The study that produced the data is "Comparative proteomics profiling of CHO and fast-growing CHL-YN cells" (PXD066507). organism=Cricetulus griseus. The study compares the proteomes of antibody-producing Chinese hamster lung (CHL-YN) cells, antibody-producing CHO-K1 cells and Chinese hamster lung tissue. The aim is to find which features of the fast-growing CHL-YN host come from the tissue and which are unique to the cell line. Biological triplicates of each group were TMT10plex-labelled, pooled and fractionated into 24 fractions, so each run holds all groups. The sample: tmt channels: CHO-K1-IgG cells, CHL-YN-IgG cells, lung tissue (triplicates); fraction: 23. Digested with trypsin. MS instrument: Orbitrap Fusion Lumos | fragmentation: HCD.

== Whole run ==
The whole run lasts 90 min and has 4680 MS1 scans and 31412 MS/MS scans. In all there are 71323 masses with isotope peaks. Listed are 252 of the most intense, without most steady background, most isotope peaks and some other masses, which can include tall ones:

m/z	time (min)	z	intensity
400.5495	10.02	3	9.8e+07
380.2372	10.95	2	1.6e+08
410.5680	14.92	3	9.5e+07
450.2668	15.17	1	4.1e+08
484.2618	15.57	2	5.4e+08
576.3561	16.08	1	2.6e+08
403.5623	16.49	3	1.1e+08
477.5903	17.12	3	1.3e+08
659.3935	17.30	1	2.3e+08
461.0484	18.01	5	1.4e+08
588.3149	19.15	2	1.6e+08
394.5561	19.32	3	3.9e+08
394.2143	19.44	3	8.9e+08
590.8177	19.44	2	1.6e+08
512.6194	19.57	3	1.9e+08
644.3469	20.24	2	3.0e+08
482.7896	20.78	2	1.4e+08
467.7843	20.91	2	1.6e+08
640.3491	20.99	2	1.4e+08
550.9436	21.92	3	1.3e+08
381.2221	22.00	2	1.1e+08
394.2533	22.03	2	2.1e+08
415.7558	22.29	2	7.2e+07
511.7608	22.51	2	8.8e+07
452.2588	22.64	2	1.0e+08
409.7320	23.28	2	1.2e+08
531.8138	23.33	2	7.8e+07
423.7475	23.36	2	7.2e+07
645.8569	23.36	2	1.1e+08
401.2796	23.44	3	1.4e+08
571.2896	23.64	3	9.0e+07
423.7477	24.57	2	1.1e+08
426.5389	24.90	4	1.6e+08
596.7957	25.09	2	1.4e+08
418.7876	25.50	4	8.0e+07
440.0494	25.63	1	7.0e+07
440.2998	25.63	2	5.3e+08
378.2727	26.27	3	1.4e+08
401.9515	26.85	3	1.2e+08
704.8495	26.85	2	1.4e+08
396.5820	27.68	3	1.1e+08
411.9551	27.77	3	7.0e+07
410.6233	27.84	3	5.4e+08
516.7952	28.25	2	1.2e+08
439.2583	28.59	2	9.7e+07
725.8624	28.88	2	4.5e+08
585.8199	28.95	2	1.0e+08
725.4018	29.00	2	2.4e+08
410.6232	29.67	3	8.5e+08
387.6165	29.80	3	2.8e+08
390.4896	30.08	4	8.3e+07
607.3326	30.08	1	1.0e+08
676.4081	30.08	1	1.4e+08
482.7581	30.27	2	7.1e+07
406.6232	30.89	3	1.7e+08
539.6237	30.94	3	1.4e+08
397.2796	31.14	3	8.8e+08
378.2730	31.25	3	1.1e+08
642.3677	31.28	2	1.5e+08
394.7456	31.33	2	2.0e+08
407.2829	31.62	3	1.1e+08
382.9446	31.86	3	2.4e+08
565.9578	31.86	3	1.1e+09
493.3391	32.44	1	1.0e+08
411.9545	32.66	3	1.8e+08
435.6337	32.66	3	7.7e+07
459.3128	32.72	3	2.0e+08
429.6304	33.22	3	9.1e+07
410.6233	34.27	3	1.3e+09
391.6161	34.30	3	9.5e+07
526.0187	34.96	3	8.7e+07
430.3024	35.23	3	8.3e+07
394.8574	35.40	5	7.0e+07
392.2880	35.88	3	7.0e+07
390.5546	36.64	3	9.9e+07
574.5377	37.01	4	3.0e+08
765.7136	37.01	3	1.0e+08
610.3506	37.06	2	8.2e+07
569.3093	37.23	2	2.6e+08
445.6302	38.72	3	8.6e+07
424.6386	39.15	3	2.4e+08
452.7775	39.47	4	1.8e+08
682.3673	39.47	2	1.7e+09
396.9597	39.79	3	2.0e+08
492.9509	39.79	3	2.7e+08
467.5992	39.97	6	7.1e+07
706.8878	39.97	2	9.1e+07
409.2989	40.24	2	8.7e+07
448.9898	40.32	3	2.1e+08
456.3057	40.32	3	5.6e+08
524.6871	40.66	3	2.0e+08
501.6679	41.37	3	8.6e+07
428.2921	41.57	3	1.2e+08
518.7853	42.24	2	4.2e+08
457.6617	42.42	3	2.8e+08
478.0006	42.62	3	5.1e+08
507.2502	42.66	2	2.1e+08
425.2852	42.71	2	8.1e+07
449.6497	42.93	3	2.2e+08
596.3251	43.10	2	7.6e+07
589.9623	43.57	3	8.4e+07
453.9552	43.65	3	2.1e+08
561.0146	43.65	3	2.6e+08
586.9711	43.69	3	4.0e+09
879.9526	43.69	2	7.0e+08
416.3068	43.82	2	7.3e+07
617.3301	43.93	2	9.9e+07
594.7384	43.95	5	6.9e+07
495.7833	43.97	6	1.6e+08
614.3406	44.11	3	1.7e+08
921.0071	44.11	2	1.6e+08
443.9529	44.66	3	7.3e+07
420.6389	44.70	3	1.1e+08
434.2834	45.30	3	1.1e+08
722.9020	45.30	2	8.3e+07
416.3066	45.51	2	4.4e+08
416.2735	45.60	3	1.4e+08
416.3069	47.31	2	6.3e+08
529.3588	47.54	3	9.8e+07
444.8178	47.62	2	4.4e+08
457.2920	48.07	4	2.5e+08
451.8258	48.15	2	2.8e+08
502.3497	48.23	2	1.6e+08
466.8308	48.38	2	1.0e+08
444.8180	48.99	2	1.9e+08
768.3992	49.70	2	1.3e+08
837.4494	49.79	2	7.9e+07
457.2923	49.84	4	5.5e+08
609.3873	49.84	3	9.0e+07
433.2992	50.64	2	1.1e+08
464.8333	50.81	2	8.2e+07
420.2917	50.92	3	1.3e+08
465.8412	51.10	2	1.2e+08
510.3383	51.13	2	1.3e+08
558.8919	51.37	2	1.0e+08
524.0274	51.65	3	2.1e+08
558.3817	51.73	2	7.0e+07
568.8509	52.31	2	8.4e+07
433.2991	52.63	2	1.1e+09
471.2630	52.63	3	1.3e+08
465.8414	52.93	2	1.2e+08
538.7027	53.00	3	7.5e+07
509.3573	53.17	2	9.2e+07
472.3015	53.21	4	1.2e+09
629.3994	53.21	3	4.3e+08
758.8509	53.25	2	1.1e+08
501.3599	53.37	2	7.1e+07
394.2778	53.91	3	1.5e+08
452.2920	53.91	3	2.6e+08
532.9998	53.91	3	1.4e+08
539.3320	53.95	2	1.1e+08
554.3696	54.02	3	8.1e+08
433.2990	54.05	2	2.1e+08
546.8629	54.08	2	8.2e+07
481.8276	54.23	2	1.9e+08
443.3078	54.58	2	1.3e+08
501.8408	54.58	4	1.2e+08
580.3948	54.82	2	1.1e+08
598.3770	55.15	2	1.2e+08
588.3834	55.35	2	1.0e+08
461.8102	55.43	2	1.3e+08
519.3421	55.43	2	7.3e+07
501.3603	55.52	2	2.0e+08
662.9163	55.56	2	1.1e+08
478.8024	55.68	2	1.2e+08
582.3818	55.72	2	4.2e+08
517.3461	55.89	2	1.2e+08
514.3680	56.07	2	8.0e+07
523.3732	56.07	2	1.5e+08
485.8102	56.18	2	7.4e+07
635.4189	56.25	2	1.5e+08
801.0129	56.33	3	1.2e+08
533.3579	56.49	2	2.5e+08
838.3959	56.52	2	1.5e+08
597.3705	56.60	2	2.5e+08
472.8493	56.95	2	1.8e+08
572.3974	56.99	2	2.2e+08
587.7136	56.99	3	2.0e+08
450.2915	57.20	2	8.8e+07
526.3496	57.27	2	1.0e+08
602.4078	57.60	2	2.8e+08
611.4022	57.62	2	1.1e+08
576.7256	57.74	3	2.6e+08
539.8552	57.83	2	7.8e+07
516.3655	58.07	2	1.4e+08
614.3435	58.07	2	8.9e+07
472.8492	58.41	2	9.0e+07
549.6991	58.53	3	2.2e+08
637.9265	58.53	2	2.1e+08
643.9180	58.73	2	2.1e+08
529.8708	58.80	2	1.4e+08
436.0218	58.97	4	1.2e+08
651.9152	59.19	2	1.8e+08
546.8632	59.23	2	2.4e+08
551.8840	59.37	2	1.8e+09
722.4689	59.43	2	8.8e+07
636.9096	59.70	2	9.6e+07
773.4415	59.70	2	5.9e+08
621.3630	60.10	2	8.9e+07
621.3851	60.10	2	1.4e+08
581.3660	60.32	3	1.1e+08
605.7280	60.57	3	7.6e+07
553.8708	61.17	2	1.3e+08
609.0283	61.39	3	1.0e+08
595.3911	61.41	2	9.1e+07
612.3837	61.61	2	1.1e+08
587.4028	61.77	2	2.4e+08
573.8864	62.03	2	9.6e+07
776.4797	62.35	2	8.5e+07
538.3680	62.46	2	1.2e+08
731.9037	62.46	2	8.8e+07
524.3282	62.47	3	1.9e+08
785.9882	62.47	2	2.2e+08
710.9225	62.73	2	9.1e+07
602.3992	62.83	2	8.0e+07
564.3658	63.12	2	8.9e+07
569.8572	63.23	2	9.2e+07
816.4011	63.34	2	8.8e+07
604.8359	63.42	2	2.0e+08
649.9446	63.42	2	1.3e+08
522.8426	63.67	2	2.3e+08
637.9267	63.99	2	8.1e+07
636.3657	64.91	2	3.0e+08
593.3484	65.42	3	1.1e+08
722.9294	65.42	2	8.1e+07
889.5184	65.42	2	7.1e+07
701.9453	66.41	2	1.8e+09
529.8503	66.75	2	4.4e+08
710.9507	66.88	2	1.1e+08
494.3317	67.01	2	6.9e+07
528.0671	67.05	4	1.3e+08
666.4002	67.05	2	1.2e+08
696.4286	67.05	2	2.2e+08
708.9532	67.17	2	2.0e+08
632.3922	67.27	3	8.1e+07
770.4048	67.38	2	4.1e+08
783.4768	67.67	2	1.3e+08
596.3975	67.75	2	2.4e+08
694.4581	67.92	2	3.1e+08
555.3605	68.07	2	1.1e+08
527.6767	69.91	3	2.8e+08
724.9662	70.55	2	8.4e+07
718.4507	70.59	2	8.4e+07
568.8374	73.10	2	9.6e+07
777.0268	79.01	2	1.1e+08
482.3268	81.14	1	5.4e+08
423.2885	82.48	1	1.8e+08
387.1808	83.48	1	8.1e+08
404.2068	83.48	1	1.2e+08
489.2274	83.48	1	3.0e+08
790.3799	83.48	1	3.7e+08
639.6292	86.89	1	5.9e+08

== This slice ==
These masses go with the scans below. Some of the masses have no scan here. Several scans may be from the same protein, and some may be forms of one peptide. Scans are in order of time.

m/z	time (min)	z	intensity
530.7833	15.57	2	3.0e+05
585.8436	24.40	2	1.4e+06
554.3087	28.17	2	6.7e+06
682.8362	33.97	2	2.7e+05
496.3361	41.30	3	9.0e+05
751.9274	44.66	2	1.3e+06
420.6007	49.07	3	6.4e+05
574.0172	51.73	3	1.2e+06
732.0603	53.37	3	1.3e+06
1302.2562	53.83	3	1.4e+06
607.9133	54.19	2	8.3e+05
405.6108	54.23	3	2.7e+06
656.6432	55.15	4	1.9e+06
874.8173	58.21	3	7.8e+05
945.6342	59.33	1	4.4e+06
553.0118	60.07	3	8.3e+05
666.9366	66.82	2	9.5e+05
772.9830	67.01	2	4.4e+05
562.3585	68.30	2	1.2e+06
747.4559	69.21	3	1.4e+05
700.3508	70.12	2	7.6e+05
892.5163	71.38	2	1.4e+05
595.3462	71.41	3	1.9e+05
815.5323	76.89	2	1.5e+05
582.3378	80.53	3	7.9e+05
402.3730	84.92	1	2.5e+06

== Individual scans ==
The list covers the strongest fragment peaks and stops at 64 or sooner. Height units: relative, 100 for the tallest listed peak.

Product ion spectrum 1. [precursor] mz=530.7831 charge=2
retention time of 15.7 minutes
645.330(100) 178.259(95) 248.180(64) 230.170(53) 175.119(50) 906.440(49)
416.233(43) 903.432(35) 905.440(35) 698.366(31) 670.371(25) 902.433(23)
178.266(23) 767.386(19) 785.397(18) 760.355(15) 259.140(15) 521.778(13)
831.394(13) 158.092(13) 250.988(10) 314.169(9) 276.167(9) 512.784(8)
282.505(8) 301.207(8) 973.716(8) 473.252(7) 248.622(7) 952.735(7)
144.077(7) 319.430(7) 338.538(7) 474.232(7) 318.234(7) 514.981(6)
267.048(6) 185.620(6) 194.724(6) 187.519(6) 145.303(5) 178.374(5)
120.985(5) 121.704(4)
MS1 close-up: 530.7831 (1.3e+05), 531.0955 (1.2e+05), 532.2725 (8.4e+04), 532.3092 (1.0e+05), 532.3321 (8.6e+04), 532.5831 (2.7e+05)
Proposed peptide: [+229.1629]-ADGGPASTR
Est. probability: 99%
From: Solute carrier family 15 member 4 (Slc15a4, A0A8C2QG53)
Annotation:
* 175.12 = y1
* 276.17 = y2
* 645.33 = y7
* 760.36 = y8
* 301.21 = b1
* 416.23 = b2
* 473.25 = b3
* 698.37 = b6
* 785.40 = b7
* 158.09 = y1-NH3
* 259.14 = y2-NH3
* 767.39 = b7-H2O
* 670.37 = a6
* 521.78 = prec-H2O 2+
* 230.17 = cleaved tag

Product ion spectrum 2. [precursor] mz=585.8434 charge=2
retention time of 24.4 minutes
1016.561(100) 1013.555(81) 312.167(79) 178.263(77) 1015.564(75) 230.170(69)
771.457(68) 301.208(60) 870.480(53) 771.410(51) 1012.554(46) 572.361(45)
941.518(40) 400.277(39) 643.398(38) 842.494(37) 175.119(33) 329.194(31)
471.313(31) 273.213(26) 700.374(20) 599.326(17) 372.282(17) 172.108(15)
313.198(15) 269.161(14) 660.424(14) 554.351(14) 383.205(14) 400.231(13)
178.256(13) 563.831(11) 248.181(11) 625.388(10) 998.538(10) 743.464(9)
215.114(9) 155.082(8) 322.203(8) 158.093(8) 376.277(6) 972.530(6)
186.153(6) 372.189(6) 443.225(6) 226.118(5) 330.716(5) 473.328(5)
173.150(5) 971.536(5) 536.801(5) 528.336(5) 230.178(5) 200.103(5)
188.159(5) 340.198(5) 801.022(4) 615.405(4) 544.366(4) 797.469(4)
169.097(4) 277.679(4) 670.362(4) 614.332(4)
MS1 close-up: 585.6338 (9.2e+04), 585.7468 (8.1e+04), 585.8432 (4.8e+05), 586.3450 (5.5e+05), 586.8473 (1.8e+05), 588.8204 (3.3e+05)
Proposed peptide: [+229.1629]-AVATAQAPGR
Est. probability: 99%
From: Telomerase associated protein 1 (Tep1, A0A8C2M9S0)
Annotation:
* 175.12 = y1
* 329.19 = y3
* 400.23 = y4
* 599.33 = y6
* 700.37 = y7
* 771.41 = y8
* 870.48 = y9
* 301.21 = b1
* 400.28 = b2
* 471.31 = b3
* 572.36 = b4
* 643.40 = b5
* 771.46 = b6
* 842.49 = b7
* 158.09 = y1-NH3
* 215.11 = y2-NH3
* 312.17 = y3-NH3
* 383.21 = y4-NH3
* 554.35 = b4-H2O
* 625.39 = b5-H2O
* 273.21 = a1
* 372.28 = a2
* 544.37 = a4
* 615.41 = a5
* 743.46 = a6
* 155.08 = internal-PG
* 169.10 = internal-AP
* 172.11 = internal-AQ-CO
* 200.10 = internal-AQ
* 226.12 = internal-APG
* 372.19 = internal-ATAQ
* 230.17 = cleaved tag

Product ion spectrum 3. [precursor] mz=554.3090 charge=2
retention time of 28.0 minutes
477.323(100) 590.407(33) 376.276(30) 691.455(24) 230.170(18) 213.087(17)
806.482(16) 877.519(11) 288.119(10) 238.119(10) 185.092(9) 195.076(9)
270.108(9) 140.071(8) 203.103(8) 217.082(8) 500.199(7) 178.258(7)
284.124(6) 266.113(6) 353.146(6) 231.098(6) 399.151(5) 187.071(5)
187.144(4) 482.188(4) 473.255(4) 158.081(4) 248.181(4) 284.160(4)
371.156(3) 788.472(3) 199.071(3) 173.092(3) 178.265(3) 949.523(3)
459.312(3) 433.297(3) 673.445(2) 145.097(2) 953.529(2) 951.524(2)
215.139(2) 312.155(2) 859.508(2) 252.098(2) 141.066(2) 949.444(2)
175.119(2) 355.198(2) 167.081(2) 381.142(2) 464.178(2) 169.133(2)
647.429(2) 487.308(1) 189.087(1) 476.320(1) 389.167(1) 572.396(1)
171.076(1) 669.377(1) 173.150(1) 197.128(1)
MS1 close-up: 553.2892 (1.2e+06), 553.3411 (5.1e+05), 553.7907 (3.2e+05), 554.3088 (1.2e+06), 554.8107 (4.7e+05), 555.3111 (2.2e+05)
Proposed peptide: ETADTITK[+229.1629]
Est. probability: 99%
From: Receptor expression-enhancing protein (Reep5, A0A8C2QFU2)
Annotation:
* 376.28 = y1
* 477.32 = y2
* 590.41 = y3
* 691.46 = y4
* 806.48 = y5
* 877.52 = y6
* 231.10 = b2
* 459.31 = y2-H2O
* 572.40 = y3-H2O
* 673.45 = y4-H2O
* 788.47 = y5-H2O
* 859.51 = y6-H2O
* 213.09 = b2-H2O
* 284.12 = b3-H2O
* 399.15 = b4-H2O
* 500.20 = b5-H2O
* 203.10 = a2
* 145.10 = internal-TA-CO
* 173.09 = internal-TA
* 187.07 = internal-AD
* 187.14 = internal-TI-CO
* 189.09 = internal-DT-CO
* 197.13 = internal-TI-H2O
* 199.07 = internal-DT-H2O
* 215.14 = internal-TI
* 217.08 = internal-DT
* 270.11 = internal-TAD-H2O
* 288.12 = internal-TAD
* 389.17 = internal-TADT
* 230.17 = cleaved tag

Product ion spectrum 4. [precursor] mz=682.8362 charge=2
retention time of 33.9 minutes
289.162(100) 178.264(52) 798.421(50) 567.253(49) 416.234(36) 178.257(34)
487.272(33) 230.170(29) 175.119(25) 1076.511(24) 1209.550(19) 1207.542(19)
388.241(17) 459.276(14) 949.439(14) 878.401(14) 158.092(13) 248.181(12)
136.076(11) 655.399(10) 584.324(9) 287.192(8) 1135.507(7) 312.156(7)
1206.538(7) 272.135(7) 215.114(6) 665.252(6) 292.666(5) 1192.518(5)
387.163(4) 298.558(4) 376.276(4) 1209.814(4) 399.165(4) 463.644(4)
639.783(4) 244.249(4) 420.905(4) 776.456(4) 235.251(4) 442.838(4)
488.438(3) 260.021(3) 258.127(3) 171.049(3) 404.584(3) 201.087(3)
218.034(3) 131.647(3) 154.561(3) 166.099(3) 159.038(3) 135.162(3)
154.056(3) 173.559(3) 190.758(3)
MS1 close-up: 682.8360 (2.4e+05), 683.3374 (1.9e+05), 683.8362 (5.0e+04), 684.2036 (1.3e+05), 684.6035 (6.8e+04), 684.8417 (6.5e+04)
Proposed peptide: [+229.1629]-GEAPVDYDGGR
Est. probability: 99%
From: Protein disulfide-isomerase A6 (Pdia6, A0A8C2MCQ6)
Annotation:
* 175.12 = y1
* 289.16 = y3
* 567.25 = y5
* 878.40 = y8
* 949.44 = y9
* 287.19 = b1
* 416.23 = b2
* 487.27 = b3
* 584.32 = b4
* 798.42 = b6
* 1076.51 = b8
* 158.09 = y1-NH3
* 215.11 = y2-NH3
* 272.14 = y3-NH3
* 387.16 = y4-NH3
* 665.25 = y6-NH3
* 388.24 = a2
* 459.28 = a3
* 201.09 = internal-EA
* 312.16 = internal-PVD
* 136.08 = immonium Y
* 230.17 = cleaved tag

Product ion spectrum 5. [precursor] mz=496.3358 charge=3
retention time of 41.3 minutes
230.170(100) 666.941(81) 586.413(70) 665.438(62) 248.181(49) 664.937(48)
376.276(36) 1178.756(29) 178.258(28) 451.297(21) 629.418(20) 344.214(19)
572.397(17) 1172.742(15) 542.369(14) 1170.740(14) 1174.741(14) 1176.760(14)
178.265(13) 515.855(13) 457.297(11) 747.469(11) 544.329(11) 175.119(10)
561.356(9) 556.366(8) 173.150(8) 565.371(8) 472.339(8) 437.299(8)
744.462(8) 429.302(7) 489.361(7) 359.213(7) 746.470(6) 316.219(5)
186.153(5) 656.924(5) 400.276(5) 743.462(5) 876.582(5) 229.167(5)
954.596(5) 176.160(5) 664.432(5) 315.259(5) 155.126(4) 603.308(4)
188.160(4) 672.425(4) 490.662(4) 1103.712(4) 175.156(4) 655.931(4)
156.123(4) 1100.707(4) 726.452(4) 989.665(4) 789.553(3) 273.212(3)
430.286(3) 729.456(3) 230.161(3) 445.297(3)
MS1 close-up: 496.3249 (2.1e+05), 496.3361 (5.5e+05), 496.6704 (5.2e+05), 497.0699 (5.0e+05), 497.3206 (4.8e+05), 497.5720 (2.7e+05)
Proposed peptide: [+229.1629]-NLSK[+229.1629]PIK[+229.1629]
Est. probability: 99%
From: OTU domain-containing protein 4 (Otud4, A0A8C2QDI9)
Annotation:
* 376.28 = y1
* 489.36 = y2
* 586.41 = y3
* 472.34 = y4 2+
* 515.86 = y5 2+
* 572.40 = y6 2+
* 344.21 = b1
* 457.30 = b2
* 544.33 = b3
* 451.30 = b4 2+
* 556.37 = b6 2+
* 316.22 = a1
* 429.30 = a2
* 490.66 = prec-NH3 3+
* 230.17 = cleaved tag

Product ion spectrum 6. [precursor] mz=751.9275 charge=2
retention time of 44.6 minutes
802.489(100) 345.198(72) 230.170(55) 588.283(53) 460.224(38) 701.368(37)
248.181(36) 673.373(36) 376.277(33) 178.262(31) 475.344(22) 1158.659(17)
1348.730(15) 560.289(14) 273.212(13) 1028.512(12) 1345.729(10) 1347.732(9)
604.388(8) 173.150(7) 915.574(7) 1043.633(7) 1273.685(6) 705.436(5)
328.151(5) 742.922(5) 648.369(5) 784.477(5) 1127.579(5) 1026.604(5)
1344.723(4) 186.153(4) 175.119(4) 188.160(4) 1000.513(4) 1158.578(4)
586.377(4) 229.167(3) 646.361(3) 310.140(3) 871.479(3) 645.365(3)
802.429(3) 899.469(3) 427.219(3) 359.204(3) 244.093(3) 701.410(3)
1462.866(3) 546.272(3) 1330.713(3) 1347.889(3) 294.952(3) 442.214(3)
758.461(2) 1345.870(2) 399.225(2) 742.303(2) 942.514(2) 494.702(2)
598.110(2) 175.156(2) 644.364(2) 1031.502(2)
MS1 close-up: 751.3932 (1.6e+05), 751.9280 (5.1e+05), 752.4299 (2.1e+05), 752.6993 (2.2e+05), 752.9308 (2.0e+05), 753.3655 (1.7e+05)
Proposed peptide: [+229.1629]-N[+0.9840]DQIPTEVK[+229.1629]
Est. probability: 99%
From: FUN14 domain-containing protein 2 (Fundc2, A0A061HYK1)
Annotation:
* 376.28 = y1
* 475.34 = y2
* 604.39 = y3
* 705.44 = y4
* 802.49 = y5
* 915.57 = y6
* 1043.63 = y7
* 1158.66 = y8
* 345.20 = b1
* 460.22 = b2
* 588.28 = b3
* 701.37 = b4
* 899.47 = b6
* 1028.51 = b7
* 1127.58 = b8
* 586.38 = y3-H2O
* 784.48 = y5-H2O
* 1026.60 = y7-NH3
* 442.21 = b2-H2O
* 560.29 = a3
* 673.37 = a4
* 871.48 = a6
* 1000.51 = a7
* 742.92 = prec-H2O 2+
* 244.09 = internal-DQ
* 310.14 = internal-PTE-H2O
* 328.15 = internal-PTE
* 427.22 = internal-PTEV
* 230.17 = cleaved tag

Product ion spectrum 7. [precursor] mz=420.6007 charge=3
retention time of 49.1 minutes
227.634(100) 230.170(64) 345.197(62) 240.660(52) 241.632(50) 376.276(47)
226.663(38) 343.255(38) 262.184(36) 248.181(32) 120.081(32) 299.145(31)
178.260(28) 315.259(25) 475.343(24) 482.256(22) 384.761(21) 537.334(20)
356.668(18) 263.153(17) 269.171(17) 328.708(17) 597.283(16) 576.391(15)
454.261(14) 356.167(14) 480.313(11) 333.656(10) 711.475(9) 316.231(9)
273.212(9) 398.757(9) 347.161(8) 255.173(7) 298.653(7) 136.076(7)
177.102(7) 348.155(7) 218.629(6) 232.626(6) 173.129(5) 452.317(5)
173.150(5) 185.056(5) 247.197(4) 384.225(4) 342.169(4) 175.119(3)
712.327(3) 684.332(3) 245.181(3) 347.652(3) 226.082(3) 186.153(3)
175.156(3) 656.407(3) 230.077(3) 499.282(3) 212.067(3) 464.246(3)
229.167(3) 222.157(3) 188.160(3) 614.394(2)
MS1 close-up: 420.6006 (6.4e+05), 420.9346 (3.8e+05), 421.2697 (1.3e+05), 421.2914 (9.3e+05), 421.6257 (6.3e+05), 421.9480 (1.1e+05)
Proposed peptide: [+229.1629]-IHGFTVK[+229.1629]
Est. probability: 95%
From: Presequence protease, mitochondrial (Pitrm1, G3GR85)
Annotation:
* 376.28 = y1
* 475.34 = y2
* 576.39 = y3
* 343.26 = b1
* 480.31 = b2
* 240.66 = b2 2+
* 537.33 = b3
* 269.17 = b3 2+
* 384.23 = b5-H2O 2+
* 315.26 = a1
* 452.32 = a2
* 120.08 = immonium F
* 230.17 = cleaved tag

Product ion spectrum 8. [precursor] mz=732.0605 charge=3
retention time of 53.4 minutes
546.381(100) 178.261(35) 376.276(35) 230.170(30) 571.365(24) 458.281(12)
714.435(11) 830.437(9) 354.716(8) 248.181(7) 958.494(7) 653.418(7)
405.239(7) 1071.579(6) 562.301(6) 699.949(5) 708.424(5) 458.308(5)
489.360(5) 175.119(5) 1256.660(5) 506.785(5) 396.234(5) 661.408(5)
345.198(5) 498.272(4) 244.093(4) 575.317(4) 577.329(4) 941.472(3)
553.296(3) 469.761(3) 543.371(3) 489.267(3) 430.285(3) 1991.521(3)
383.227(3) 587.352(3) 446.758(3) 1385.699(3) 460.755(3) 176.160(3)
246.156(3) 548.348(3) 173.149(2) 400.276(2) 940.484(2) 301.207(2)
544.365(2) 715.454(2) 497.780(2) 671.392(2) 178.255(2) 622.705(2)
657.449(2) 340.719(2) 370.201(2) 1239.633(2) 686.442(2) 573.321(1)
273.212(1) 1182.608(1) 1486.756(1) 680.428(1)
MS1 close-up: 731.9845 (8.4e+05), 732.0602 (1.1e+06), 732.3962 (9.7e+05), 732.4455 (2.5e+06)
Proposed peptide: [+229.1629]-DLIHTEGQLQNEEIVAR
Est. probability: 99%
From: Intraflagellar transport protein 25 homolog (Hspb11, A0A9J7FID3)
Annotation:
* 175.12 = y1
* 246.16 = y2
* 458.31 = y4
* 587.35 = y5
* 830.44 = y7
* 958.49 = y8
* 1071.58 = y9
* 1256.66 = y11
* 1385.70 = y12
* 1486.76 = y13
* 345.20 = b1
* 458.28 = b2
* 571.37 = b3
* 708.42 = b4
* 354.72 = b4 2+
* 405.24 = b5 2+
* 469.76 = b6 2+
* 498.27 = b7 2+
* 562.30 = b8 2+
* 940.48 = y8-H2O
* 941.47 = y8-NH3
* 1182.61 = y10-NH3
* 1239.63 = y11-NH3
* 396.23 = b5-H2O 2+
* 460.76 = b6-H2O 2+
* 489.27 = b7-H2O 2+
* 553.30 = b8-H2O 2+
* 430.29 = a2
* 543.37 = a3
* 680.43 = a4
* 230.17 = cleaved tag

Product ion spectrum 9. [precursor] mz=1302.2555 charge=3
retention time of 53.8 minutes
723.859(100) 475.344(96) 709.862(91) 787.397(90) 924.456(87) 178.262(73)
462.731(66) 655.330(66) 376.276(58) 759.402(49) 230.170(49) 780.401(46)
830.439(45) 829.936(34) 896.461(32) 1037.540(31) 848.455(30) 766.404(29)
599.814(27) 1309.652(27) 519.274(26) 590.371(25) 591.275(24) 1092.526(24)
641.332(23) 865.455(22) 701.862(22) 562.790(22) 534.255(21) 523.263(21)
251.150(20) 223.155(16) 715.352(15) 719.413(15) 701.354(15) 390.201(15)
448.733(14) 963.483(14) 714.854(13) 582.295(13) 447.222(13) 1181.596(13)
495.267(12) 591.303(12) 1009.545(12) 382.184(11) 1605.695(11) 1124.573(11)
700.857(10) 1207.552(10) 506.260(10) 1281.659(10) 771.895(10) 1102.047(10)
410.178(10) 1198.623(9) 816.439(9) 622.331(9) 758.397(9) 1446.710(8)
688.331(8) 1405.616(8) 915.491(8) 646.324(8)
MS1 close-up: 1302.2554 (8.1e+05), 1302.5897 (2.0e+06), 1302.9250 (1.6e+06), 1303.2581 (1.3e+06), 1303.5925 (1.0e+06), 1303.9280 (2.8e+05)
Proposed peptide: none found

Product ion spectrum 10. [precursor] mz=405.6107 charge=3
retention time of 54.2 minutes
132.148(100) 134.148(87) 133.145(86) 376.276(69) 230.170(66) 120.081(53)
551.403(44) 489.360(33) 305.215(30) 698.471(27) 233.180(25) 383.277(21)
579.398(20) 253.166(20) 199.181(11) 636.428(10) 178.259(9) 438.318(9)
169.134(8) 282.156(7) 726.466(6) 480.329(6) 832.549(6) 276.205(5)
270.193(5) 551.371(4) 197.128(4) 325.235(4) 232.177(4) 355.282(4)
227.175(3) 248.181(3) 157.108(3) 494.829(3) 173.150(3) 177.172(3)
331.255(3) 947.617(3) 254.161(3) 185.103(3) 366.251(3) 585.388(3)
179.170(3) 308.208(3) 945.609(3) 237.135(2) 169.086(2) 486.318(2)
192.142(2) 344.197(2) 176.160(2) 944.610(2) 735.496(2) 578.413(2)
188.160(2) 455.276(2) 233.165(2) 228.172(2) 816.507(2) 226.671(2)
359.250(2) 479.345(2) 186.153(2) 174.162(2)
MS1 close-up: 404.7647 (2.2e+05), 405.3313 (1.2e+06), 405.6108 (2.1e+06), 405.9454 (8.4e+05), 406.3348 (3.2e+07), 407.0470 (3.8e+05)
Proposed peptide: IIRPVFLK[+229.1629]
Est. probability: 99%
From: Receptor expression-enhancing protein (Reep5, A0A8C2QFU2)
Annotation:
* 376.28 = y1
* 489.36 = y2
* 636.43 = y3
* 735.50 = y4
* 832.55 = y5
* 494.83 = y6 2+
* 551.37 = y7 2+
* 227.18 = b2
* 383.28 = b3
* 192.14 = b3 2+
* 480.33 = b4
* 579.40 = b5
* 726.47 = b6
* 359.25 = y1-NH3
* 486.32 = y6-NH3 2+
* 366.25 = b3-NH3
* 199.18 = a2
* 355.28 = a3
* 551.40 = a5
* 698.47 = a6
* 344.20 = internal-PVF
* 120.08 = immonium F
* 230.17 = cleaved tag

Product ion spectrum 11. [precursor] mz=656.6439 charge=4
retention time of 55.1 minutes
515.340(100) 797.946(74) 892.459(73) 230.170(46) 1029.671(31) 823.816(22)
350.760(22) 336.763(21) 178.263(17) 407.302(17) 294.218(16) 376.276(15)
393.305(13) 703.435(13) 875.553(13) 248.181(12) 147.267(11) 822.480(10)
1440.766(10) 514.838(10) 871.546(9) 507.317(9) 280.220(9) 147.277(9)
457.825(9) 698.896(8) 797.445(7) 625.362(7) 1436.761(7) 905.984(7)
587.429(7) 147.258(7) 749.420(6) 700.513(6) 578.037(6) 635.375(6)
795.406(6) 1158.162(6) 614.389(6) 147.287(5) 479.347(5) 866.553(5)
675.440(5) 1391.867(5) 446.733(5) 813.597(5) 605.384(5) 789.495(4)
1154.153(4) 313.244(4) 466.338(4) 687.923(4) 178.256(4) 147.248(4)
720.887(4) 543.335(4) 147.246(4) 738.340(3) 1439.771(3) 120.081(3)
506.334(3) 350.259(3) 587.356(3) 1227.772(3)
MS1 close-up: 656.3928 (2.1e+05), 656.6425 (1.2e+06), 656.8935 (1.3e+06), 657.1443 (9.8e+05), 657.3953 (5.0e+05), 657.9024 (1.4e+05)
Proposed peptide: [+229.1629]-K[+229.1629]LITDPTFK[+229.1629]PC[+57.0215]QMK[+229.1629]
Est. probability: 99%
From: Presequence protease, mitochondrial (Pitrm1, G3GR85)
Annotation:
* 376.28 = y1
* 507.32 = y2
* 635.38 = y3
* 795.41 = y4
* 892.46 = y5
* 446.73 = y5 2+
* 625.36 = y6 2+
* 698.90 = y7 2+
* 749.42 = y8 2+
* 797.95 = y9 2+
* 905.98 = y11 2+
* 587.43 = b1
* 294.22 = b1 2+
* 700.51 = b2
* 350.76 = b2 2+
* 813.60 = b3
* 407.30 = b3 2+
* 457.83 = b4 2+
* 1029.67 = b5
* 515.34 = b5 2+
* 1227.77 = b7
* 614.39 = b7 2+
* 687.92 = b8 2+
* 866.55 = b9 2+
* 578.04 = b9 3+
* 506.33 = b5-H2O 2+
* 605.38 = b7-H2O 2+
* 703.44 = internal-PTFK[+229.1629]
* 120.08 = immonium F
* 230.17 = cleaved tag

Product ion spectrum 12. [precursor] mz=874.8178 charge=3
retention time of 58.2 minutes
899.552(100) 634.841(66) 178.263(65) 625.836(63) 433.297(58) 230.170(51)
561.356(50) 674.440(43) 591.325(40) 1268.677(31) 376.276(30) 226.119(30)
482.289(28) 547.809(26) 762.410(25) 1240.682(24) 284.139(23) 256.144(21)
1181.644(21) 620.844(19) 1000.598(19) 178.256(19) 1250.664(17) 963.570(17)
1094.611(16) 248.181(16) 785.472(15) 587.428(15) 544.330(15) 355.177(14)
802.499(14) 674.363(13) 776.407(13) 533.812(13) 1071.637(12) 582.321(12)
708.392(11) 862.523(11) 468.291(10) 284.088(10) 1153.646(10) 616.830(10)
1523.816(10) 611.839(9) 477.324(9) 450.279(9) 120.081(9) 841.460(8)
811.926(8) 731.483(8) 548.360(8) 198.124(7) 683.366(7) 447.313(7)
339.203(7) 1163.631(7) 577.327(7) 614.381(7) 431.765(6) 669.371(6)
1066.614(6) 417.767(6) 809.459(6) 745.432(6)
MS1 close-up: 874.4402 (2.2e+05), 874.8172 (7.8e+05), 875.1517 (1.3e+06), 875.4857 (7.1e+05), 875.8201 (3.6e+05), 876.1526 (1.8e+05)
Proposed peptide: [+229.1629]-K[+229.1629]GSMTMSSPWATPQLQGK[+229.1629]
Est. probability: 99%
From: Monofunctional C1-tetrahydrofolate synthase, mitochondrial (Mthfd1l, G3GU10)
Annotation:
* 376.28 = y1
* 433.30 = y2
* 561.36 = y3
* 674.44 = y4
* 802.50 = y5
* 899.55 = y6
* 450.28 = y6 2+
* 1000.60 = y7
* 1071.64 = y8
* 587.43 = b1
* 731.48 = b3
* 862.52 = b4
* 431.77 = b4 2+
* 963.57 = b5
* 482.29 = b5 2+
* 1094.61 = b6
* 547.81 = b6 2+
* 1181.64 = b7
* 591.33 = b7 2+
* 1268.68 = b8
* 634.84 = b8 2+
* 683.37 = b9 2+
* 776.41 = b10 2+
* 811.93 = b11 2+
* 544.33 = y3-NH3
* 785.47 = y5-NH3
* 1240.68 = y9-NH3
* 620.84 = y9-NH3 2+
* 669.37 = y10-NH3 2+
* 1163.63 = b7-H2O
* 582.32 = b7-H2O 2+
* 1250.66 = b8-H2O
* 625.84 = b8-H2O 2+
* 674.36 = b9-H2O 2+
* 1066.61 = a6
* 1153.65 = a7
* 198.12 = internal-PQ-CO
* 226.12 = internal-PQ
* 256.14 = internal-PW-CO
* 284.14 = internal-PW
* 339.20 = internal-PQL
* 355.18 = internal-PWA
* 230.17 = cleaved tag

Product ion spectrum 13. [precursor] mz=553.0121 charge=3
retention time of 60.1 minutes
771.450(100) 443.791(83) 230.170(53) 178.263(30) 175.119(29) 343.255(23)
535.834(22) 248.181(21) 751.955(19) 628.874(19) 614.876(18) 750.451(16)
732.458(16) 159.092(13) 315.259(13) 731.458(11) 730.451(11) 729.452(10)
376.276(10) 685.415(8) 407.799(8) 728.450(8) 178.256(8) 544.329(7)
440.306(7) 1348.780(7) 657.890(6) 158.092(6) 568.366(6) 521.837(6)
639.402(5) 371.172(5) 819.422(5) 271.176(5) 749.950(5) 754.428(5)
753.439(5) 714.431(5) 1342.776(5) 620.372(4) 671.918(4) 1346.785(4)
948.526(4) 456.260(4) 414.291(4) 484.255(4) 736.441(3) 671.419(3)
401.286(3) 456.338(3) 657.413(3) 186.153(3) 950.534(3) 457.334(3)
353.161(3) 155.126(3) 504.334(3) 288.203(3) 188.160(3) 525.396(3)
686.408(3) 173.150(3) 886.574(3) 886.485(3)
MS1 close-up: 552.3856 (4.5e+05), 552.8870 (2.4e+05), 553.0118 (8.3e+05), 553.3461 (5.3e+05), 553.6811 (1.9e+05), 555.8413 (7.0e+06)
Proposed peptide: [+229.1629]-IAK[+229.1629]DPSWLIR
Est. probability: 99%
From: Presequence protease, mitochondrial (Pitrm1, G3GR85)
Annotation:
* 175.12 = y1
* 288.20 = y2
* 401.29 = y3
* 771.45 = y6
* 886.49 = y7
* 657.89 = y9 2+
* 343.26 = b1
* 414.29 = b2
* 886.57 = b4
* 443.79 = b4 2+
* 535.83 = b6 2+
* 628.87 = b7 2+
* 685.42 = b8 2+
* 158.09 = y1-NH3
* 271.18 = y2-NH3
* 753.44 = y6-H2O
* 754.43 = y6-NH3
* 315.26 = a1
* 353.16 = internal-PSW-H2O
* 371.17 = internal-PSW
* 484.26 = internal-PSWL
* 544.33 = internal-AK[+229.1629]D
* 159.09 = immonium W
* 230.17 = cleaved tag

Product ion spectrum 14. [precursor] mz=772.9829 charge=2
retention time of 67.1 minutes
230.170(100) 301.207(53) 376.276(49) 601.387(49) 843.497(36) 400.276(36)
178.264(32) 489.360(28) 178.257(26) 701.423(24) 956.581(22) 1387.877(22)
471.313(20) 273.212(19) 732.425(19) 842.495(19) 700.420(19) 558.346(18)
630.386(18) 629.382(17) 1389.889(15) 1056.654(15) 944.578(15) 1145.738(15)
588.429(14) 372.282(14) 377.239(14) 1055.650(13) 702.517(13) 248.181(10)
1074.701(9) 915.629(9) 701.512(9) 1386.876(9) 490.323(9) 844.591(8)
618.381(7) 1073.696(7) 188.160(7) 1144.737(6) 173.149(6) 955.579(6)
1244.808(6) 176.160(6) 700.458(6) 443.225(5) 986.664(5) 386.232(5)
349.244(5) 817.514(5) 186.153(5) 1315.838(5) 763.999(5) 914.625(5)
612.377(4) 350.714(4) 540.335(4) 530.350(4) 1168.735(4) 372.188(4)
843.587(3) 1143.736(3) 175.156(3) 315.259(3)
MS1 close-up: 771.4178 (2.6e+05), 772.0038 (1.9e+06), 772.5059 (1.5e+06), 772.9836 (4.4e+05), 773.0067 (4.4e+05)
Proposed peptide: [+229.1629]-FLQNLVPQK[+229.1629]
Est. probability: 99%
From: Fanconi anemia group I protein isoform X1 (Fanci, A0A8C2MN62)
Annotation:
* 376.28 = y1
* 601.39 = y3
* 700.46 = y4
* 1055.65 = y7
* 1168.74 = y8
* 377.24 = b1
* 490.32 = b2
* 618.38 = b3
* 732.43 = b4
* 944.58 = b6
* 349.24 = a1
* 230.17 = cleaved tag
* 1056.65 = y7 M+1
Probably co-isolated: [+229.1629]-AVASAAAALVLK[+229.1629], charge 2, m/z 772.00; its peaks: b2 400.28, b3 471.31, y2 489.36, b4 558.35, y3 588.43, b5 629.38, b6 700.42, y4 701.51, b8 842.50, y6 843.59, y7 914.63, b9 955.58, y10 1143.74

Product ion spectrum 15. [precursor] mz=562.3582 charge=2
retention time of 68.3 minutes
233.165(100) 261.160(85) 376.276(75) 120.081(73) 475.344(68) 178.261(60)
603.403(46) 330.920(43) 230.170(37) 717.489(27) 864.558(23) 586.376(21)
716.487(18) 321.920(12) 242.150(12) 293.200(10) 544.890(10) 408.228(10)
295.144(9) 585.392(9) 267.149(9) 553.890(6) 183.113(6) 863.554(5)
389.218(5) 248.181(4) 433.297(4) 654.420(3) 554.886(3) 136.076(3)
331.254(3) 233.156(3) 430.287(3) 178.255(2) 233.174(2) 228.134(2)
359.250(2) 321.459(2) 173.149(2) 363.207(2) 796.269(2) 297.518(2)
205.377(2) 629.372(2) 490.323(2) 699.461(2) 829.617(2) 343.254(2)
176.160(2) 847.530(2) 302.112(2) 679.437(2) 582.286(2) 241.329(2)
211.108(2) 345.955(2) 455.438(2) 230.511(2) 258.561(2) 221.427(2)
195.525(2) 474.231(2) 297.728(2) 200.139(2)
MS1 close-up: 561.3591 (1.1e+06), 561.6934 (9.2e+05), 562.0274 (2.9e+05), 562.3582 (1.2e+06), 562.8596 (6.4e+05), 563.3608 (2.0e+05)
Proposed peptide: none found

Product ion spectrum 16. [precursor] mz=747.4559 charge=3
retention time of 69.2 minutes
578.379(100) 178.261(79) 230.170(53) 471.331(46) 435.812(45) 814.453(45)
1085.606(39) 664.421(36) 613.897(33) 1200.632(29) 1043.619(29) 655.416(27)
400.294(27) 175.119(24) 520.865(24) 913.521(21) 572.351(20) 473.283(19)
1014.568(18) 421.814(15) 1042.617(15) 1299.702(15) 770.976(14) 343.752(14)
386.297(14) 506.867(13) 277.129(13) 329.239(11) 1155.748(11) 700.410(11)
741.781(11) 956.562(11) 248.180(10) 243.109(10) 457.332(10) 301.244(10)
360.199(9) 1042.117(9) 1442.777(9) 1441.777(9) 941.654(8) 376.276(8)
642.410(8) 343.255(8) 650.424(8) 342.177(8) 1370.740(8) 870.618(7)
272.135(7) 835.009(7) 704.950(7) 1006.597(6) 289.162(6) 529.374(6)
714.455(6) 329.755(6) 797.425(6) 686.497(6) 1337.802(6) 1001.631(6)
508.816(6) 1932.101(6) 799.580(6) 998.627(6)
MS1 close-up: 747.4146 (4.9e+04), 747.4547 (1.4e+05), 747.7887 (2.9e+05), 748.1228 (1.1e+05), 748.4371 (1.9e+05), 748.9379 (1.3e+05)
Proposed peptide: [+229.1629]-VK[+229.1629]LAAVDATVNQVLANR
Est. probability: 99%
From: Protein disulfide-isomerase A6 (Pdia6, A0A8C2MCQ6)
Annotation:
* 175.12 = y1
* 289.16 = y2
* 360.20 = y3
* 473.28 = y4
* 572.35 = y5
* 700.41 = y6
* 814.45 = y7
* 913.52 = y8
* 1014.57 = y9
* 1085.61 = y10
* 1200.63 = y11
* 1299.70 = y12
* 1370.74 = y13
* 1441.78 = y14
* 956.56 = y16 2+
* 329.24 = b1
* 686.50 = b2
* 343.75 = b2 2+
* 799.58 = b3
* 400.29 = b3 2+
* 870.62 = b4
* 435.81 = b4 2+
* 941.65 = b5
* 471.33 = b5 2+
* 520.87 = b6 2+
* 1155.75 = b7
* 578.38 = b7 2+
* 613.90 = b8 2+
* 664.42 = b9 2+
* 770.98 = b11 2+
* 835.01 = b12 2+
* 272.14 = y2-NH3
* 797.43 = y7-NH3
* 655.42 = b9-H2O 2+
* 704.95 = b10-H2O 2+
* 301.24 = a1
* 741.78 = prec-NH3 3+
* 243.11 = internal-NQ
* 342.18 = internal-VNQ
* 230.17 = cleaved tag
* 1442.78 = y14 M+1

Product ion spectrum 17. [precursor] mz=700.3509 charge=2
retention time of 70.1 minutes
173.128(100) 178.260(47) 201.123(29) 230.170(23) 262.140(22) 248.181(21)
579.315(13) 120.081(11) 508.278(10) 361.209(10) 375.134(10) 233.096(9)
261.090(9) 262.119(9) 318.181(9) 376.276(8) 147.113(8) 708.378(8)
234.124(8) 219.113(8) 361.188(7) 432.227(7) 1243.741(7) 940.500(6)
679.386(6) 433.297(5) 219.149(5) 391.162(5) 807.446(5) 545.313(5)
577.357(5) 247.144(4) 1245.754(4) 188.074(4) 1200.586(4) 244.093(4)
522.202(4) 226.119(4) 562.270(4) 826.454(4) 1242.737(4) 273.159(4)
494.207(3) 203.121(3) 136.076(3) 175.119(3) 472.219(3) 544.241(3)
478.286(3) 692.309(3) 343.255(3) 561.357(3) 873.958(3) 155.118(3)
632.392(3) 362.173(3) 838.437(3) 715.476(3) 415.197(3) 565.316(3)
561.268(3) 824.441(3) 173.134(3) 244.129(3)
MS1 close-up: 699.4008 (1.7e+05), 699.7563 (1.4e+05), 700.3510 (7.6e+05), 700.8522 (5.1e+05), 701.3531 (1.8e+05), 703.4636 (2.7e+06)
Proposed peptide: no reliable match

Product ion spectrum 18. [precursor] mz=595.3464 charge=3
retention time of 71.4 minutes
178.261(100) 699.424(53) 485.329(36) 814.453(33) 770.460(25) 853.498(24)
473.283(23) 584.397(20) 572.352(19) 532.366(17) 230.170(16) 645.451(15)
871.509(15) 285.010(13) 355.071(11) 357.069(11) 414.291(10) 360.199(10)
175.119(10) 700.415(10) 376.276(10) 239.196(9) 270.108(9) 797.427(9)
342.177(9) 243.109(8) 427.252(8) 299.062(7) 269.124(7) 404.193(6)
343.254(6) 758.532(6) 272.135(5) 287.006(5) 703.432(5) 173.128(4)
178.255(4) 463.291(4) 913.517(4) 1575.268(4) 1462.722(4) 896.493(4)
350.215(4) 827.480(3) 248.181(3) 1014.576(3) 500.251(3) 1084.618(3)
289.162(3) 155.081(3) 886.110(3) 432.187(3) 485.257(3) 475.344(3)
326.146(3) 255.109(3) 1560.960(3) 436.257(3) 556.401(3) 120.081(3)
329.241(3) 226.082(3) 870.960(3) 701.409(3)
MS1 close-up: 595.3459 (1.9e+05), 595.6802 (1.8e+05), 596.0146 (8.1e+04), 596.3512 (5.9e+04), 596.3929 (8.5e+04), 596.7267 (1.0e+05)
Against scan 16, the neutral mass is about 456.33 Da lighter. Recurring here: scan 16's y2, y3, y4, y5, y6, y7, y8 and y9. Moved by the same mass: that scan's b3 to 343.25 (b1 here), b4 to 414.29 (b2 here), b5 to 485.33 (b3 here), b7 to 699.42 (b5 here).
Proposed peptide: [+229.1629]-LAAVDATVNQVLANR
Est. probability: 99%
From: Protein disulfide-isomerase A6 (Pdia6, A0A8C2MCQ6)
Annotation:
* 175.12 = y1
* 289.16 = y2
* 360.20 = y3
* 473.28 = y4
* 572.35 = y5
* 700.42 = y6
* 814.45 = y7
* 913.52 = y8
* 1014.58 = y9
* 343.25 = b1
* 414.29 = b2
* 485.33 = b3
* 584.40 = b4
* 699.42 = b5
* 770.46 = b6
* 871.51 = b7
* 1084.62 = b9
* 272.14 = y2-NH3
* 797.43 = y7-NH3
* 896.49 = y8-NH3
* 853.50 = b7-H2O
* 556.40 = a4
* 243.11 = internal-NQ
* 342.18 = internal-VNQ
* 230.17 = cleaved tag

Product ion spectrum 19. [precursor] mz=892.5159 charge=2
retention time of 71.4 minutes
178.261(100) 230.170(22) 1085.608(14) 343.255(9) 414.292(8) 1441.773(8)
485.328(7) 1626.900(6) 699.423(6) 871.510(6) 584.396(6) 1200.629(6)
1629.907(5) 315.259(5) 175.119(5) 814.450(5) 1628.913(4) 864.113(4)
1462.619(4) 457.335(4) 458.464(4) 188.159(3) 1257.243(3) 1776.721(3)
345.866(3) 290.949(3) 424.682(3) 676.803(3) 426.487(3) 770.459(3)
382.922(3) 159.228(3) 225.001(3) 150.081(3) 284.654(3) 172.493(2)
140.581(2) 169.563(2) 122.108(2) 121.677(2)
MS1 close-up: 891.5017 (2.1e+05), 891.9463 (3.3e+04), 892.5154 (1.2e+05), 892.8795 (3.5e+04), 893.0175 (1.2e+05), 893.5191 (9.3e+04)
Same neutral mass as scan 18, at another charge and at about the same time. Shared peaks include scan 18's b2, b3, b4, b5, b6, b7, y1 and y7.
Proposed peptide: [+229.1629]-LAAVDATVNQVLANR
Est. probability: 99%
From: Protein disulfide-isomerase A6 (Pdia6, A0A8C2MCQ6)
Annotation:
* 175.12 = y1
* 814.45 = y7
* 1085.61 = y10
* 1200.63 = y11
* 1441.77 = y14
* 343.26 = b1
* 414.29 = b2
* 485.33 = b3
* 584.40 = b4
* 699.42 = b5
* 770.46 = b6
* 871.51 = b7
* 315.26 = a1
* 457.34 = a3
* 230.17 = cleaved tag

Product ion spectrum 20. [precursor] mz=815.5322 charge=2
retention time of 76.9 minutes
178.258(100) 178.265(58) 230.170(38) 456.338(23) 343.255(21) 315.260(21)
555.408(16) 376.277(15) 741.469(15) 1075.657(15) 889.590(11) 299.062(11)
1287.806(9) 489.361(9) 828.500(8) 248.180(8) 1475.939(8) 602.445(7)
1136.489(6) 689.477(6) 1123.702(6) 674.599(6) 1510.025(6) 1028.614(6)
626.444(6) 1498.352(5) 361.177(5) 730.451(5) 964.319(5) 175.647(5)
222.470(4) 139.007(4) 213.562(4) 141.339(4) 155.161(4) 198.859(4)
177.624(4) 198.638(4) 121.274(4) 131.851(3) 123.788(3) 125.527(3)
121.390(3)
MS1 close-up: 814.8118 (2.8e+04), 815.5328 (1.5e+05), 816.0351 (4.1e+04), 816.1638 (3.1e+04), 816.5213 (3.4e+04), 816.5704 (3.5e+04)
Proposed peptide: [+229.1629]-ILVADSLSLLK[+229.1629]
Est. probability: 99%
From: Vacuolar protein sorting-associated protein 41 homolog (Vps41, A0A8C2MLX3)
Annotation:
* 376.28 = y1
* 489.36 = y2
* 602.45 = y3
* 689.48 = y4
* 889.59 = y6
* 1075.66 = y8
* 1287.81 = y10
* 343.26 = b1
* 456.34 = b2
* 555.41 = b3
* 626.44 = b4
* 741.47 = b5
* 828.50 = b6
* 1028.61 = b8
* 1123.70 = b9-H2O
* 315.26 = a1
* 230.17 = cleaved tag

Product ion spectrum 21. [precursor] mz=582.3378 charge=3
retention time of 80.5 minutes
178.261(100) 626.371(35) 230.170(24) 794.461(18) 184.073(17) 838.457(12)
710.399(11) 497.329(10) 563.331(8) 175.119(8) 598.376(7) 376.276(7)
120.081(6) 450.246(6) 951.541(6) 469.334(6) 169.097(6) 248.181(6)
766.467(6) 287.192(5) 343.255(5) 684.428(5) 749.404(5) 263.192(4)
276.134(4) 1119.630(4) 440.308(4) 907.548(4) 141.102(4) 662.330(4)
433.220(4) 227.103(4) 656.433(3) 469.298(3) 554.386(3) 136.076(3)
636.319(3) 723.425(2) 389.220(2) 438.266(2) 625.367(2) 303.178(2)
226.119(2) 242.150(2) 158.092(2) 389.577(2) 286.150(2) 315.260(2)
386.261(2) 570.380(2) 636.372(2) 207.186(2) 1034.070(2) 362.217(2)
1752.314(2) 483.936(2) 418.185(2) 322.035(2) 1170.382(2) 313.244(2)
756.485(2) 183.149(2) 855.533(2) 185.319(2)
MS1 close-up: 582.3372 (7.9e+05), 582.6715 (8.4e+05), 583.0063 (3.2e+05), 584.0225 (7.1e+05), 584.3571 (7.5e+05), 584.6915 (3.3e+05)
Proposed peptide: [+229.1629]-GPLEPALQFLFQR
Est. probability: 99%
From: Monofunctional C1-tetrahydrofolate synthase, mitochondrial (Mthfd1l, G3GU10)
Annotation:
* 175.12 = y1
* 303.18 = y2
* 450.25 = y3
* 563.33 = y4
* 710.40 = y5
* 838.46 = y6
* 951.54 = y7
* 1119.63 = y9
* 287.19 = b1
* 497.33 = b3
* 626.37 = b4
* 723.43 = b5
* 794.46 = b6
* 907.55 = b7
* 158.09 = y1-NH3
* 286.15 = y2-NH3
* 433.22 = y3-NH3
* 469.33 = a3
* 598.38 = a4
* 766.47 = a6
* 389.22 = internal-LQF
* 120.08 = immonium F
* 230.17 = cleaved tag

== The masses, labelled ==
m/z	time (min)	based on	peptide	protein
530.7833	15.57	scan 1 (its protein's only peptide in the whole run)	[+229.1629]-ADGGPASTR	Slc15a4 (rests on one peptide)
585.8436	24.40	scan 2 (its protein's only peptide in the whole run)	[+229.1629]-AVATAQAPGR	Tep1 (rests on one peptide)
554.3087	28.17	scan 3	ETADTITK[+229.1629]	Reep5
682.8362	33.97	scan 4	[+229.1629]-GEAPVDYDGGR	Pdia6
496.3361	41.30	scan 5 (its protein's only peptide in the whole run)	[+229.1629]-NLSK[+229.1629]PIK[+229.1629]	Otud4 (rests on one peptide)
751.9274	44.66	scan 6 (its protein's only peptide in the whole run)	[+229.1629]-N[+0.9840]DQIPTEVK[+229.1629]	Fundc2 (rests on one peptide)
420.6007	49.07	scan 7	[+229.1629]-IHGFTVK[+229.1629]	Pitrm1
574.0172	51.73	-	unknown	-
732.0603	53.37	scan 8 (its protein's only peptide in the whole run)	[+229.1629]-DLIHTEGQLQNEEIVAR	Hspb11 (rests on one peptide)
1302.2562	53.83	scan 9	unknown	-
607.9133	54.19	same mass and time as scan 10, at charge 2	IIRPVFLK[+229.1629]	Reep5
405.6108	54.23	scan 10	IIRPVFLK[+229.1629]	Reep5
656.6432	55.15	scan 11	[+229.1629]-K[+229.1629]LITDPTFK[+229.1629]PC[+57.0215]QMK[+229.1629]	Pitrm1
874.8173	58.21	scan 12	[+229.1629]-K[+229.1629]GSMTMSSPWATPQLQGK[+229.1629]	Mthfd1l
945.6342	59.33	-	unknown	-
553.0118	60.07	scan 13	[+229.1629]-IAK[+229.1629]DPSWLIR	Pitrm1
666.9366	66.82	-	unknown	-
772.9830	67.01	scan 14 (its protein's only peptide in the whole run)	[+229.1629]-FLQNLVPQK[+229.1629]	Fanci (rests on one peptide)
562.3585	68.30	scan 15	unknown	-
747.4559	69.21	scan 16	[+229.1629]-VK[+229.1629]LAAVDATVNQVLANR	Pdia6
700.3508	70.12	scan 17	unknown	-
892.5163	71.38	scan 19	[+229.1629]-LAAVDATVNQVLANR	Pdia6
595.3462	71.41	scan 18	[+229.1629]-LAAVDATVNQVLANR	Pdia6
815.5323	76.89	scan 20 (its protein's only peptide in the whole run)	[+229.1629]-ILVADSLSLLK[+229.1629]	Vps41 (rests on one peptide)
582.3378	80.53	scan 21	[+229.1629]-GPLEPALQFLFQR	Mthfd1l
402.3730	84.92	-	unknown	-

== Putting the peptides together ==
- Scans 3 and 10: 2 peptides of Receptor expression-enhancing protein (Reep5, A0A8C2QFU2). These scans cover residues 140-147 and 165-172 of its 189 residues.
- Scans 4, 16, 18 and 19: 3 peptides of Protein disulfide-isomerase A6 (Pdia6, A0A8C2MCQ6). These scans cover residues 220-236 and 251-261 of its 445 residues.
- Scans 7, 11 and 13: 3 peptides of Presequence protease, mitochondrial (Pitrm1, G3GR85). These scans cover residues 46-52, 840-853 and 1027-1036 of its 1036 residues.
- Scans 12 and 21: 2 peptides of Monofunctional C1-tetrahydrofolate synthase, mitochondrial (Mthfd1l, G3GU10). These scans cover residues 227-257 of its 975 residues.